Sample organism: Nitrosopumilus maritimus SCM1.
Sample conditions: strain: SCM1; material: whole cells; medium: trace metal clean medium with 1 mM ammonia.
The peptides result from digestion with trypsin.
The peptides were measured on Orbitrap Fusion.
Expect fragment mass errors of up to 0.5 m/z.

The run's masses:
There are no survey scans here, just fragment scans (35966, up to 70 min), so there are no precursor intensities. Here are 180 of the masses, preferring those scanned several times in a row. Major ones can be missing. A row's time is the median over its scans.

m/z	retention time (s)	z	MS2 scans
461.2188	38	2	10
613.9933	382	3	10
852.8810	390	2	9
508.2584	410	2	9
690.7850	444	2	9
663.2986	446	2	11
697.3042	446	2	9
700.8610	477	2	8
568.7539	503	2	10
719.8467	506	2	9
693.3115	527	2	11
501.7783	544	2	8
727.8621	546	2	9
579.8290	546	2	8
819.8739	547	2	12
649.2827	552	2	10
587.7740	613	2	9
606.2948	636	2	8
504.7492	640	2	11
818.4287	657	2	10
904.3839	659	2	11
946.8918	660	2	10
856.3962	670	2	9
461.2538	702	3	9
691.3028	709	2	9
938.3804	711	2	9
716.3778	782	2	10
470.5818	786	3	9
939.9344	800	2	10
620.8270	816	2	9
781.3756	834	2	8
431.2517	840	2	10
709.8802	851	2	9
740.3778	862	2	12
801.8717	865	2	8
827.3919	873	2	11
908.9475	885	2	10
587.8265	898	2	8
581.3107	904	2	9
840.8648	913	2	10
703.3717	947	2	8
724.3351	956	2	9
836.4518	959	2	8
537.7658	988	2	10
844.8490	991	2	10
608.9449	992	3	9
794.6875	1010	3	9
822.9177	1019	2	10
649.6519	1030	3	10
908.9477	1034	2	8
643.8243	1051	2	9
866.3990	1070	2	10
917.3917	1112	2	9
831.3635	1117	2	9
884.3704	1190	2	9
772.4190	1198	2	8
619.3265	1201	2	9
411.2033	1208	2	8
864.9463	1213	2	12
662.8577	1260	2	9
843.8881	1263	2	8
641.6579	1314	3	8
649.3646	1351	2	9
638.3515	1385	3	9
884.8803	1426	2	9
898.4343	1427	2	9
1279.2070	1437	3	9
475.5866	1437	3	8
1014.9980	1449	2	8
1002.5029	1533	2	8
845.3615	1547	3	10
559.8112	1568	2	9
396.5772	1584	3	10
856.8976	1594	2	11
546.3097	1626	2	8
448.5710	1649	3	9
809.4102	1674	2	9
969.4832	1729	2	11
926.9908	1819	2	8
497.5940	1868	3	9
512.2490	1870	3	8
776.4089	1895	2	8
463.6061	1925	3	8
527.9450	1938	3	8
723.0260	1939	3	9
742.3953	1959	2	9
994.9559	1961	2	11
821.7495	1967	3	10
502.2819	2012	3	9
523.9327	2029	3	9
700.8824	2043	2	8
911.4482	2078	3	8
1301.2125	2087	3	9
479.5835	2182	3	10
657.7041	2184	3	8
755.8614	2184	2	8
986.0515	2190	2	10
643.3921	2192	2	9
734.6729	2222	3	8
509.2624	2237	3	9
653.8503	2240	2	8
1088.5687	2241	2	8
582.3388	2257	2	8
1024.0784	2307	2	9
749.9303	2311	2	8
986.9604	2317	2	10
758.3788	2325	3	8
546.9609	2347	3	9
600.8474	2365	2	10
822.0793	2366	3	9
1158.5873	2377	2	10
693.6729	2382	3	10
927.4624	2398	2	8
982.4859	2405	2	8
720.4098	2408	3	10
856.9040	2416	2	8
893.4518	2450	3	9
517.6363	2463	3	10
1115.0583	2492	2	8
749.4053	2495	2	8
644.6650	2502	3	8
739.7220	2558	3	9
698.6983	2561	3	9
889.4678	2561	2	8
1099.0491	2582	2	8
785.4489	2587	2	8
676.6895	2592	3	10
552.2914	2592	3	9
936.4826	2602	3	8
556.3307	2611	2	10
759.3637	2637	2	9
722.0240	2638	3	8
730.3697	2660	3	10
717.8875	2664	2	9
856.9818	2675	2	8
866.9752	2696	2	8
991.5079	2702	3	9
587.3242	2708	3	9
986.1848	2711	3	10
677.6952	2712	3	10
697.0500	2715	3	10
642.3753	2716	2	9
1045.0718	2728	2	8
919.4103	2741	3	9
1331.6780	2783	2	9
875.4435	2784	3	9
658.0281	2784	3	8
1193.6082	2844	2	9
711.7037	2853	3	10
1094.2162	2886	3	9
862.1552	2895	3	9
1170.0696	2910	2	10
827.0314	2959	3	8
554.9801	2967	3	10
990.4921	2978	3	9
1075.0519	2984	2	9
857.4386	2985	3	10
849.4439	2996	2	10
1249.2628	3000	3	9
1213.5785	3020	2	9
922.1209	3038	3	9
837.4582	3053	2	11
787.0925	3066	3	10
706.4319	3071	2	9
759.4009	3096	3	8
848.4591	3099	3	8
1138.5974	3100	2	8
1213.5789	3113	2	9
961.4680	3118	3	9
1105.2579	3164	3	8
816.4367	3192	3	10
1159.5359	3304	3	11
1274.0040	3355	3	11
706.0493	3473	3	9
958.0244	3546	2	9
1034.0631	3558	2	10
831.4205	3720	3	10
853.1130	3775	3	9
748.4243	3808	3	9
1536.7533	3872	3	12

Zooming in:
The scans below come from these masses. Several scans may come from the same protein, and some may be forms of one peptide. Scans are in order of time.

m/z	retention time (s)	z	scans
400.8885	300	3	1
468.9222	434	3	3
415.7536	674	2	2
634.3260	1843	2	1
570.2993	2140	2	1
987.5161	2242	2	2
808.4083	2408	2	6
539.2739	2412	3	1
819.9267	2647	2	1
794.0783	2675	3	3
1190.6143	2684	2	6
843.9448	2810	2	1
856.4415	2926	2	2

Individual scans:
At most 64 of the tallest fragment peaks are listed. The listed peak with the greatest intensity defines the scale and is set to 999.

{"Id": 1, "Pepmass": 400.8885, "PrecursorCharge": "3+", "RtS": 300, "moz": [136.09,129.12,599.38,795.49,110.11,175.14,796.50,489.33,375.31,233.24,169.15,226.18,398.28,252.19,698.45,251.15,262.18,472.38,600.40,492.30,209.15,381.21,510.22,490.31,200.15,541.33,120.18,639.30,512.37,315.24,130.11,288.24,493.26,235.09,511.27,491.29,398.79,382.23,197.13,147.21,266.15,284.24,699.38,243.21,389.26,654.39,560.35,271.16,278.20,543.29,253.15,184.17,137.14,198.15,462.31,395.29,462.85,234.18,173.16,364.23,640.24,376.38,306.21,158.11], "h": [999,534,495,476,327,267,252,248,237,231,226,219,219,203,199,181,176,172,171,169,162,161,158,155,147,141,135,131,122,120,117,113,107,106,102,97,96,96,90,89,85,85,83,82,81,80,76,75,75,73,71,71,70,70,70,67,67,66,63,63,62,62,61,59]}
Assignments: 110.11 is imm. H, 136.09 is imm. Y, 158.11 is y1-NH3, 175.14 is y1, 252.19 is b4++, 262.18 is y2, 278.20 is b2, 381.21 is y3-H2O, 389.26 is b3-NH3 or y7-H2O++, 398.28 is y7++, 462.31 is y8++, 512.37 is y4, 599.38 is y5, 600.40 is y5 isotope, 698.45 is y6, 699.38 is y6 isotope, 795.49 is y7, 796.50 is y7 isotope
Possible sequences:
* YNKPVSIHSR: 99%
Source protein: TatD-related deoxyribonuclease (Nmar_1431, A9A3R5)

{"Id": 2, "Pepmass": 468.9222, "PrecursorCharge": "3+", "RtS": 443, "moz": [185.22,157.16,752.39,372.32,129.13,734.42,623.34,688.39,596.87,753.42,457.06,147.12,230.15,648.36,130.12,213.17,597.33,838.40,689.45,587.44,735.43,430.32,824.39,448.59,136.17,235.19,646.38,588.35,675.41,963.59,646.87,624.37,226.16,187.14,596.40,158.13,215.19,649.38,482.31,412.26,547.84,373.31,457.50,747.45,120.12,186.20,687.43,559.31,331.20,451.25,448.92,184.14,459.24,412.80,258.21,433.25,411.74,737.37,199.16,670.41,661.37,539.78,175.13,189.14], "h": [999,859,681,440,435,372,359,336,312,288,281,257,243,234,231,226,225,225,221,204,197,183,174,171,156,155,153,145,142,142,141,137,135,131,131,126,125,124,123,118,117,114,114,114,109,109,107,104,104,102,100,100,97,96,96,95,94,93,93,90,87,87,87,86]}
Assignments: 120.12 is imm. F, 129.13 is y1-H2O, 147.12 is y1, 185.22 is a2, 213.17 is b2, 372.32 is y3, 373.31 is y3 isotope, 482.31 is y8++ or y4-H2O, 539.78 is y9++, 587.44 is y5, 596.87 is y10++, 646.38 is y11++, 734.42 is y6, 735.43 is y6 isotope, 963.59 is y8
Possible sequences:
* IVNDTQFSKPQK: 99%
Source protein: AMP-dependent synthetase and ligase (Nmar_0141, A9A1S0)

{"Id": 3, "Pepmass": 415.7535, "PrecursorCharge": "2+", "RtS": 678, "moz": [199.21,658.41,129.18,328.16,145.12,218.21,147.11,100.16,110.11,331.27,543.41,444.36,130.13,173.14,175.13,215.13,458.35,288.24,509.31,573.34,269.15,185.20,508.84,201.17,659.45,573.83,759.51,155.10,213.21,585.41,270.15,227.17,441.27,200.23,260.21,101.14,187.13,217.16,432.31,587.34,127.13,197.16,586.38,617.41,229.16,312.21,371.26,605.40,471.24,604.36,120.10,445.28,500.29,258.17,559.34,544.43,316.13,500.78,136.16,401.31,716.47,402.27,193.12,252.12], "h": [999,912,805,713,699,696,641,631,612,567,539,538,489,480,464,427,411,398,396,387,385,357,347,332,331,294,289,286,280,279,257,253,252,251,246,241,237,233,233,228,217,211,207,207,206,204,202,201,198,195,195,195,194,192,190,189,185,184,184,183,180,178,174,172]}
Assignments: 129.18 is y1-H2O, 145.12 is a2, 147.11 is y1, 155.10 is b2-H2O, 173.14 is b2, 218.21 is y2, 260.21 is a3, 288.24 is b3, 331.27 is y3, 444.36 is y4, 445.28 is y4 isotope, 500.29 is b5, 543.41 is y5, 544.43 is y5 isotope, 585.41 is a6, 658.41 is y6, 659.45 is y6 isotope, 759.51 is y7
Possible sequences:
* ATDVLIAK: 99%
Source protein: Uncharacterized protein (Nmar_1081, A9A4J9)

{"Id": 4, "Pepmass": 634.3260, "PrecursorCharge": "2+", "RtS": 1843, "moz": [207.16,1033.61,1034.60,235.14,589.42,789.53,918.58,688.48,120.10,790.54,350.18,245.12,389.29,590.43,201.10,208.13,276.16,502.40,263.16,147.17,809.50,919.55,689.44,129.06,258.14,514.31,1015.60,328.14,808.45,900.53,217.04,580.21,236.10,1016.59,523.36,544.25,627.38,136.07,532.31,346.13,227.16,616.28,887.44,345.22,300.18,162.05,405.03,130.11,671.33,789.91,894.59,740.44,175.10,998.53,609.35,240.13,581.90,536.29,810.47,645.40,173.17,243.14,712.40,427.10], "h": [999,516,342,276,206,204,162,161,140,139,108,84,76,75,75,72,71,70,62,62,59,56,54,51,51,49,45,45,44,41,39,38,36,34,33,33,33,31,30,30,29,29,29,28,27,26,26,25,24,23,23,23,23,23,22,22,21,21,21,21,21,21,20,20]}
Assignments: 120.10 is imm. F, 147.17 is y1, 207.16 is a2, 235.14 is b2, 276.16 is y2, 350.18 is b3, 389.29 is y3, 502.40 is y4, 580.21 is b5, 589.42 is y5, 590.43 is y5 isotope, 688.48 is y6, 689.44 is y6 isotope, 789.53 is y7, 900.53 is y8-H2O, 918.58 is y8, 919.55 is y8 isotope, 1015.60 is y9-H2O, 1033.61 is y9, 1034.60 is y9 isotope
Possible sequences:
* SFDETVSLLEK: 99%
Source protein: TatD-related deoxyribonuclease (Nmar_1431, A9A3R5)

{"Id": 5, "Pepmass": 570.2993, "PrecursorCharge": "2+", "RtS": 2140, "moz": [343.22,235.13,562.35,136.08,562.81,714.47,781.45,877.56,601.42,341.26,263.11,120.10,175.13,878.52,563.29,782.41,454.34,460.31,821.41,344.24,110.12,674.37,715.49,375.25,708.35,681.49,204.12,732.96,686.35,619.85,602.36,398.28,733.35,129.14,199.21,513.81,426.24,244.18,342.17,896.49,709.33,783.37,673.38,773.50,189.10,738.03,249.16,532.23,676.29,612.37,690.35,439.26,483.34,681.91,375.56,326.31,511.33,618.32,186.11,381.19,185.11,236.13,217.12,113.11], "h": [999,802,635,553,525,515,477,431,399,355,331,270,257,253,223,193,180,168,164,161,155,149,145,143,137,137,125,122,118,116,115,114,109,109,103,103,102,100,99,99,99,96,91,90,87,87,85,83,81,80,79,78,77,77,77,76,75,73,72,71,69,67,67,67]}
Assignments: 110.12 is imm. H, 120.10 is imm. F, 129.14 is y1-H2O, 136.08 is imm. Y, 186.11 is y2-H2O, 204.12 is y2, 235.13 is a2, 263.11 is b2, 341.26 is y3, 398.28 is a3, 426.24 is b3, 439.26 is y7++, 454.34 is y4, 511.33 is a4, 601.42 is y5, 602.36 is y5 isotope, 686.35 is b5, 714.47 is y6, 715.49 is y6 isotope, 781.45 is b6-H2O, 782.41 is b6-H2O isotope, 877.56 is y7, 878.52 is y7 isotope
Possible sequences:
* DFYLFLHGK: 99%
Source protein: Uncharacterized protein (Nmar_1081, A9A4J9)

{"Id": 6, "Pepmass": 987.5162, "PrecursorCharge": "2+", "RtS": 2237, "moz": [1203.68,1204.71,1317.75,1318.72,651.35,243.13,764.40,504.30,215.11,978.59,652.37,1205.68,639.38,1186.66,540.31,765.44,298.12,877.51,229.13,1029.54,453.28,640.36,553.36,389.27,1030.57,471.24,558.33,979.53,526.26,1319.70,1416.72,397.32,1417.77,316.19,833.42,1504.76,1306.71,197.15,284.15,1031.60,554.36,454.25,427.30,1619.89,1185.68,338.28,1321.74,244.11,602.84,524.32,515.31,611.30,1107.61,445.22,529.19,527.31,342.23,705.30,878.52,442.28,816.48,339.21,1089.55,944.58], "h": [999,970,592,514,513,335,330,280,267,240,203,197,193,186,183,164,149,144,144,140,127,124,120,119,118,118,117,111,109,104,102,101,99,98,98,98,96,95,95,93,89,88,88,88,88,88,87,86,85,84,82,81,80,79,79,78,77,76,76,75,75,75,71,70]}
Assignments: 215.11 is a2, 243.13 is b2, 338.28 is b3-H2O, 389.27 is y3, 453.28 is b4-H2O, 471.24 is b4, 504.30 is y4, 540.31 is b5-H2O, 558.33 is b5, 639.38 is b6-H2O, 651.35 is y5, 652.37 is y5 isotope, 764.40 is y6, 765.44 is y6 isotope, 877.51 is y7, 878.52 is y7 isotope, 1089.55 is y9-NH3, 1185.68 is y10-H2O, 1186.66 is y10-NH3, 1203.68 is y10, 1306.71 is b12-NH3, 1317.75 is y11, 1318.72 is y11 isotope, 1416.72 is y12, 1417.77 is y12 isotope
Possible sequences:
* EIIDSVNPQTIIFDNQK: 99%
Source protein: AMP-dependent synthetase and ligase (Nmar_0141, A9A1S0)

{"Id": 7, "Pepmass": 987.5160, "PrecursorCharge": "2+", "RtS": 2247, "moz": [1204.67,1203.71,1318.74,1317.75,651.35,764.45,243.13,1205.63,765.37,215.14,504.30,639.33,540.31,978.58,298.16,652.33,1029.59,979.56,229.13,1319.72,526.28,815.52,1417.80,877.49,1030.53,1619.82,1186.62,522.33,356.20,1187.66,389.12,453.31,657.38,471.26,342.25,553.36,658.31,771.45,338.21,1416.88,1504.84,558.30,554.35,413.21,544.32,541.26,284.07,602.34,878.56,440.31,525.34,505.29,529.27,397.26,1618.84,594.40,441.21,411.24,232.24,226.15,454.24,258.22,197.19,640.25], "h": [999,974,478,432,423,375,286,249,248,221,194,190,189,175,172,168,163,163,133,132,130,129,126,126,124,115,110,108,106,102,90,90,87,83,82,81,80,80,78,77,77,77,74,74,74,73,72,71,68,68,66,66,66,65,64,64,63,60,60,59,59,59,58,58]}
Same precursor as scan 6 and at about the same time. The peaks in common include scan 6's y3, y4, y5, y6, y7, y10, y11 and y12.
Assignments: 215.14 is a2, 226.15 is b2-NH3, 243.13 is b2, 258.22 is y2-NH3, 338.21 is b3-H2O, 356.20 is b3, 389.12 is y3, 453.31 is b4-H2O, 471.26 is b4, 504.30 is y4, 505.29 is y4 isotope, 540.31 is b5-H2O, 558.30 is b5, 602.34 is y10++, 639.33 is b6-H2O, 640.25 is b6-H2O isotope, 651.35 is y5, 652.33 is y5 isotope, 657.38 is b6, 764.45 is y6, 771.45 is b7, 877.49 is y7, 878.56 is y7 isotope, 1186.62 is y10-NH3, 1187.66 is y10-NH3 isotope, 1203.71 is y10, 1317.75 is y11, 1416.88 is y12, 1618.84 is y14
Possible sequences:
* EIIDSVNPQTIIFDNQK: 99%
Source protein: AMP-dependent synthetase and ligase (Nmar_0141, A9A1S0)

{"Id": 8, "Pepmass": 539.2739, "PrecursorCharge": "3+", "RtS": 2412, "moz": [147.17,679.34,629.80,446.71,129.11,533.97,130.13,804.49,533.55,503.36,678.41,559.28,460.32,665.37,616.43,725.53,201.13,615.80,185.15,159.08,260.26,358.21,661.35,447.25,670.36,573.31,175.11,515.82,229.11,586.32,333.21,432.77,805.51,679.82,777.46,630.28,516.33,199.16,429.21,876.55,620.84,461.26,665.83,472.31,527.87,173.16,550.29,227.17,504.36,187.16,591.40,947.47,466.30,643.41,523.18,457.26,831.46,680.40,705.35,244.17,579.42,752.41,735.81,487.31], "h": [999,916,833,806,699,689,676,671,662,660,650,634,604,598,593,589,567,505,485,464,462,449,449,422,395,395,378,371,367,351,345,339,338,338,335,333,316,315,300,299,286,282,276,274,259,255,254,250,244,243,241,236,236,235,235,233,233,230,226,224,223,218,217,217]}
Assignments: 129.11 is y1-H2O, 147.17 is y1, 159.08 is imm. W, 201.13 is a2, 229.11 is b2, 333.21 is y2, 358.21 is b3, 457.26 is b4, 503.36 is y4, 504.36 is y4 isotope, 515.82 is y9++, 533.55 is precursor-H2O+++, 586.32 is b5, 616.43 is y5, 620.84 is y11-H2O++, 629.80 is y11++, 665.37 is b6-H2O, 735.81 is b13++, 804.49 is y7, 805.51 is y7 isotope
Possible sequences:
* VEEVEPEGMIGLWK: 99%
Source protein: Uncharacterized protein (Nmar_1081, A9A4J9)

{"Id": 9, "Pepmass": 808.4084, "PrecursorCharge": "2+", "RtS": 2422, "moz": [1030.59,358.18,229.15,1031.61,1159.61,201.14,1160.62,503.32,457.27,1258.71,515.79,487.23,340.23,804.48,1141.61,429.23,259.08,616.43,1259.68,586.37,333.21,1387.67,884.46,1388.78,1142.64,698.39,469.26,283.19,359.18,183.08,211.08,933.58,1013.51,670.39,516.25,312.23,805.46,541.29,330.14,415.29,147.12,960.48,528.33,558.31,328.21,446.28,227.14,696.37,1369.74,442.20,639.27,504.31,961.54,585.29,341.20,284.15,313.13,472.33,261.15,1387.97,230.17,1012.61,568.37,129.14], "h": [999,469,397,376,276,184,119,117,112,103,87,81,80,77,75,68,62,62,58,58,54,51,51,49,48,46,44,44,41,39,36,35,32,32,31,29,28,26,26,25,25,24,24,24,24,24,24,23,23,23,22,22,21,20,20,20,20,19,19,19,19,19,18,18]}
The same neutral mass as scan 8, in a different charge state and at about the same time. The peaks in common include that scan's b4, b5, y1, y2, y4, y5, y7 and y9++.
Assignments: 129.14 is y1-H2O, 147.12 is y1, 201.14 is a2, 211.08 is b2-H2O, 229.15 is b2, 330.14 is a3, 333.21 is y2, 340.23 is b3-H2O, 358.18 is b3, 359.18 is b3 isotope, 446.28 is y3, 457.27 is b4, 503.32 is y4, 504.31 is y4 isotope, 515.79 is y9++, 558.31 is a5, 568.37 is b5-H2O, 586.37 is b5, 616.43 is y5, 804.48 is y7, 805.46 is y7 isotope, 933.58 is y8, 1012.61 is y9-H2O, 1013.51 is y9-NH3, 1030.59 is y9, 1031.61 is y9 isotope, 1141.61 is y10-H2O, 1159.61 is y10, 1160.62 is y10 isotope, 1258.71 is y11, 1259.68 is y11 isotope, 1369.74 is y12-H2O, 1387.67 is y12
Possible sequences:
* VEEVEPEGMIGLWK: 99%
Source protein: Uncharacterized protein (Nmar_1081, A9A4J9)

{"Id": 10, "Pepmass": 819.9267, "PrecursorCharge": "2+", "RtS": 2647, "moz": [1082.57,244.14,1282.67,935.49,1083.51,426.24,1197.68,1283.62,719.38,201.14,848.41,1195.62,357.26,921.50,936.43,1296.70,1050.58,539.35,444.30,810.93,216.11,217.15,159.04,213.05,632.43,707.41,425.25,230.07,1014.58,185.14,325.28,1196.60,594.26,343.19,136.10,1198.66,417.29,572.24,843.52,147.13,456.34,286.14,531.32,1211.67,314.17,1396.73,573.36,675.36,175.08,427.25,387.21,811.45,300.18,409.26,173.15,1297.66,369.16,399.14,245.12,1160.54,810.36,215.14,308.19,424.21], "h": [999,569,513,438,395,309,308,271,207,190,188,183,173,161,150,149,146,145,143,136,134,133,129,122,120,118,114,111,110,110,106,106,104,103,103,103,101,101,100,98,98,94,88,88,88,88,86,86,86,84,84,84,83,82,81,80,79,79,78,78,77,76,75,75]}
Assignments: 147.13 is y1, 213.05 is b2-NH3, 230.07 is b2, 325.28 is b3-H2O, 343.19 is b3, 424.21 is b4-H2O, 425.25 is b4-NH3, 572.24 is b5-NH3, 594.26 is y5, 707.41 is y6, 810.93 is precursor-H2O++, 921.50 is y8, 1050.58 is y9, 1197.68 is y10, 1198.66 is y10 isotope, 1296.70 is y11, 1297.66 is y11 isotope
Possible sequences:
* QTIVFETLLSC[Carbamidomethyl]AEK: 99%
Source protein: TatD-related deoxyribonuclease (Nmar_1431, A9A3R5)

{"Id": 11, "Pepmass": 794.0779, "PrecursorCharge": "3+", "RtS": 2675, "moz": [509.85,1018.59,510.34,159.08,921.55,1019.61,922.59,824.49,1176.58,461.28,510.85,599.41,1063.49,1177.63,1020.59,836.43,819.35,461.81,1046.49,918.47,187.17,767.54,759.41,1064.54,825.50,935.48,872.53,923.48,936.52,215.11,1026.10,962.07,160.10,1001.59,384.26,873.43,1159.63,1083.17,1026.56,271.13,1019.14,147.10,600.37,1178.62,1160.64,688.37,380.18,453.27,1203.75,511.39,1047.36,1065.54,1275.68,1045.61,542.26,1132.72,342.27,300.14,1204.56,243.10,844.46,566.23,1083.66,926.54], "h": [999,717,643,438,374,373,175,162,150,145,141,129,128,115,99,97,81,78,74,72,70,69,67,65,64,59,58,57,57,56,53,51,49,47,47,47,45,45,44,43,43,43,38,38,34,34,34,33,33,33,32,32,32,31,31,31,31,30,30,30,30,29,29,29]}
Assignments: 147.10 is y1, 159.08 is imm. W, 271.13 is b3, 342.27 is a4, 384.26 is y7++, 461.28 is y9++, 509.85 is y10++, 542.26 is b6, 599.41 is y5, 600.37 is y5 isotope, 688.37 is b7-NH3, 767.54 is y7, 819.35 is b8-NH3, 824.49 is y8, 825.50 is y8 isotope, 836.43 is b8, 918.47 is b9-NH3, 921.55 is y9, 922.59 is y9 isotope, 935.48 is b9, 1001.59 is y10-NH3, 1018.59 is y10, 1063.49 is b10, 1064.54 is b10 isotope, 1176.58 is b11, 1177.63 is b11 isotope
Possible sequences:
* VGNVGDYMVQLWPPGPAPNQIK: 99%
Source protein: Uncharacterized protein (Nmar_1081, A9A4J9)

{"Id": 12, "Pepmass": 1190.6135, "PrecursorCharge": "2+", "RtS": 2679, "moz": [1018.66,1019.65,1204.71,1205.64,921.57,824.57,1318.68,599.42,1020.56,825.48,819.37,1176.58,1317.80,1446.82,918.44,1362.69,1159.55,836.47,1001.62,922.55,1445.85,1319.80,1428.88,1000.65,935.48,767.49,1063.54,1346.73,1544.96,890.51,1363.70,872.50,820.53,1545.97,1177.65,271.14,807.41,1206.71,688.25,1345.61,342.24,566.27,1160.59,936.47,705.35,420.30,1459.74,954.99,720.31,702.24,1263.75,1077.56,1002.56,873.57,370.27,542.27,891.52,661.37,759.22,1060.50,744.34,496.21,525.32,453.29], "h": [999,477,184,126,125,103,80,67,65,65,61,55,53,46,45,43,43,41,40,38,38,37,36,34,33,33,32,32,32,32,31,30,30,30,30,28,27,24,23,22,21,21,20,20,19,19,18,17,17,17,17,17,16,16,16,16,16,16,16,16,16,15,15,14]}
Same neutral mass as scan 11, in a different charge state and at about the same time. The peaks in common include scan 11's b9, b10, b11, y5, y7, y8, y9 and y10.
Assignments: 271.14 is b3, 342.24 is a4, 525.32 is b6-NH3, 542.27 is b6, 599.42 is y5, 688.25 is b7-NH3, 705.35 is b7, 767.49 is y7, 807.41 is y8-NH3, 819.37 is b8-NH3, 820.53 is b8-NH3 isotope, 824.57 is y8, 825.48 is y8 isotope, 836.47 is b8, 918.44 is b9-NH3, 921.57 is y9, 922.55 is y9 isotope, 935.48 is b9, 936.47 is b9 isotope, 1000.65 is y10-H2O, 1001.62 is y10-NH3, 1002.56 is y10-NH3 isotope, 1018.66 is y10, 1019.65 is y10 isotope, 1063.54 is b10, 1159.55 is b11-NH3, 1160.59 is b11-NH3 isotope, 1176.58 is b11, 1177.65 is b11 isotope, 1204.71 is y11, 1205.64 is y11 isotope, 1317.80 is y12, 1345.61 is b12-NH3, 1362.69 is b12, 1363.70 is b12 isotope, 1428.88 is y13-NH3, 1445.85 is y13, 1459.74 is b13, 1544.96 is y14, 1545.97 is y14 isotope
Possible sequences:
* VGNVGDYMVQLWPPGPAPNQIK: 99%
Source protein: Uncharacterized protein (Nmar_1081, A9A4J9)

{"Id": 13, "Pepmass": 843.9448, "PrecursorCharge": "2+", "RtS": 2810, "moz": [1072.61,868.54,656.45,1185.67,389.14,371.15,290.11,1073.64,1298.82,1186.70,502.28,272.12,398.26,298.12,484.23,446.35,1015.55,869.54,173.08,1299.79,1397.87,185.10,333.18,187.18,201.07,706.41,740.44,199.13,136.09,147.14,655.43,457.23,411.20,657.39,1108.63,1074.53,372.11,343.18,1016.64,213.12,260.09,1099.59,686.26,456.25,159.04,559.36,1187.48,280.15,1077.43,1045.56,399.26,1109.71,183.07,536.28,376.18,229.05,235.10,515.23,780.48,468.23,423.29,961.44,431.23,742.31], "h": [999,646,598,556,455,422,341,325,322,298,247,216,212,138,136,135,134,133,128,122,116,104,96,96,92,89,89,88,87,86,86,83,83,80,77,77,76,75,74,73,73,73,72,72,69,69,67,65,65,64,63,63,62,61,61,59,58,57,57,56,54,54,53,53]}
Assignments: 147.14 is y1, 272.12 is b2-H2O, 290.11 is b2, 333.18 is y3, 371.15 is b3-H2O, 372.11 is b3-H2O isotope, 389.14 is b3, 446.35 is y4, 484.23 is b4-H2O, 502.28 is b4, 559.36 is y5, 656.45 is y6, 657.39 is y6 isotope, 868.54 is y8, 869.54 is y8 isotope, 1015.55 is y9, 1016.64 is y9 isotope, 1072.61 is y10, 1073.64 is y10 isotope, 1185.67 is y11, 1186.70 is y11 isotope, 1298.82 is y12, 1299.79 is y12 isotope, 1397.87 is y13
Possible sequences:
* EC[Carbamidomethyl]VILGFPDPILGEK: 99%
Source protein: AMP-dependent synthetase and ligase (Nmar_0141, A9A1S0)

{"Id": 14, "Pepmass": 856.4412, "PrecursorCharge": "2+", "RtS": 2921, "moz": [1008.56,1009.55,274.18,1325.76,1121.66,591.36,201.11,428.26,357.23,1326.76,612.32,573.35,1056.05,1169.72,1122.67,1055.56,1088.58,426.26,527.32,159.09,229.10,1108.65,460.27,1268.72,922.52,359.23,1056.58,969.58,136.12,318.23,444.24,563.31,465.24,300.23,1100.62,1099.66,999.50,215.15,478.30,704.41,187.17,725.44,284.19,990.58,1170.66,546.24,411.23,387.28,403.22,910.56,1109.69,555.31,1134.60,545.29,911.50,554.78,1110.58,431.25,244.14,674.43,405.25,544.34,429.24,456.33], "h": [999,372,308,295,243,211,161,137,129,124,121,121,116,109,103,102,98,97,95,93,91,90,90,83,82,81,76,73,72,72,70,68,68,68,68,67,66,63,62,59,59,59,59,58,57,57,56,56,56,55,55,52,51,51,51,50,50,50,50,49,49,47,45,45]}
Assignments: 159.09 is b2, 274.18 is b3, 359.23 is a4, 387.28 is b4, 426.26 is b5-H2O, 444.24 is b5, 456.33 is y8++, 465.24 is y4, 563.31 is a6, 573.35 is b6-H2O, 591.36 is b6, 612.32 is y5, 704.41 is b7, 725.44 is y6, 969.58 is b10-H2O, 990.58 is y9-H2O, 1008.56 is y9, 1009.55 is y9 isotope, 1100.62 is b11, 1121.66 is y10, 1122.67 is y10 isotope, 1268.72 is y11, 1325.76 is y12, 1326.76 is y12 isotope
Possible sequences:
* SADIGFIPSVIFC[Carbamidomethyl]ASK: 99%
Source protein: TatD-related deoxyribonuclease (Nmar_1431, A9A3R5)

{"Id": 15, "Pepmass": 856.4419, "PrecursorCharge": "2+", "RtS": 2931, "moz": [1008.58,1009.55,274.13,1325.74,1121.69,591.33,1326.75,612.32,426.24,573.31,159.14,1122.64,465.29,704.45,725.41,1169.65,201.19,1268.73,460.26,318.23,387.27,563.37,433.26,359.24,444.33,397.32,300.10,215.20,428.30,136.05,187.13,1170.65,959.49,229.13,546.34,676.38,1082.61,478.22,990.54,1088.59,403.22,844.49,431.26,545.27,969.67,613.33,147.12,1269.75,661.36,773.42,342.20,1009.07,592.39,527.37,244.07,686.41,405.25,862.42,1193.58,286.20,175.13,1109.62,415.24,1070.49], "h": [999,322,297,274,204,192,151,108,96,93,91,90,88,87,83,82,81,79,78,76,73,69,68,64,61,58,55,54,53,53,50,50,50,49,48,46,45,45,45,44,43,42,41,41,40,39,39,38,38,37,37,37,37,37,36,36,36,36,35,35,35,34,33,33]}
The same precursor as scan 14 and at about the same time. The peaks in common include that scan's b7, y4, y5, y6, y9, y10, y11 and y12.
Assignments: 147.12 is y1, 159.14 is b2, 274.13 is b3, 359.24 is a4, 387.27 is b4, 426.24 is b5-H2O, 444.33 is b5, 465.29 is y4, 563.37 is a6, 573.31 is b6-H2O, 591.33 is b6, 592.39 is b6 isotope, 612.32 is y5, 613.33 is y5 isotope, 676.38 is a7, 686.41 is b7-H2O, 704.45 is b7, 725.41 is y6, 969.67 is b10-H2O, 990.54 is y9-H2O, 1008.58 is y9, 1082.61 is b11-H2O, 1121.69 is y10, 1122.64 is y10 isotope, 1268.73 is y11, 1269.75 is y11 isotope, 1325.74 is y12, 1326.75 is y12 isotope
Possible sequences:
* SADIGFIPSVIFC[Carbamidomethyl]ASK: 99%
Source protein: TatD-related deoxyribonuclease (Nmar_1431, A9A3R5)

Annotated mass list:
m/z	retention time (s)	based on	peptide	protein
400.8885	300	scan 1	YNKPVSIHSR	TatD-related deoxyribonuclease (A9A3R5)
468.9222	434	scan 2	IVNDTQFSKPQK	AMP-dependent synthetase and ligase (A9A1S0)
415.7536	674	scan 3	ATDVLIAK	Uncharacterized protein (A9A4J9)
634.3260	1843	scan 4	SFDETVSLLEK	TatD-related deoxyribonuclease (A9A3R5)
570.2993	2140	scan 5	DFYLFLHGK	Uncharacterized protein (A9A4J9)
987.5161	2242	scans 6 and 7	EIIDSVNPQTIIFDNQK	AMP-dependent synthetase and ligase (A9A1S0)
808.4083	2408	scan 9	VEEVEPEGMIGLWK	Uncharacterized protein (A9A4J9)
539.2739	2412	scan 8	VEEVEPEGMIGLWK	Uncharacterized protein (A9A4J9)
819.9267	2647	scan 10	QTIVFETLLSC[Carbamidomethyl]AEK	TatD-related deoxyribonuclease (A9A3R5)
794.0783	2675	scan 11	VGNVGDYMVQLWPPGPAPNQIK	Uncharacterized protein (A9A4J9)
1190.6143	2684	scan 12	VGNVGDYMVQLWPPGPAPNQIK	Uncharacterized protein (A9A4J9)
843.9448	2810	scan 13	EC[Carbamidomethyl]VILGFPDPILGEK	AMP-dependent synthetase and ligase (A9A1S0)
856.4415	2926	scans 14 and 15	SADIGFIPSVIFC[Carbamidomethyl]ASK	TatD-related deoxyribonuclease (A9A3R5)

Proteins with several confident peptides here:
- Scans 1, 4, 10, 14 and 15: 4 peptides of TatD-related deoxyribonuclease (Nmar_1431, A9A3R5). These scans cover residues 129-152, 234-249 and 254-264 of its 272 residues.
- Scans 2, 6, 7 and 13: 3 peptides of AMP-dependent synthetase and ligase (Nmar_0141, A9A1S0). These scans cover residues 104-120, 133-144 and 413-427 of its 485 residues.
- Scans 3, 5, 8, 9, 11 and 12: 4 peptides of Uncharacterized protein (Nmar_1081, A9A4J9). These scans cover residues 9-17, 24-31, 46-67 and 74-87 of its 100 residues.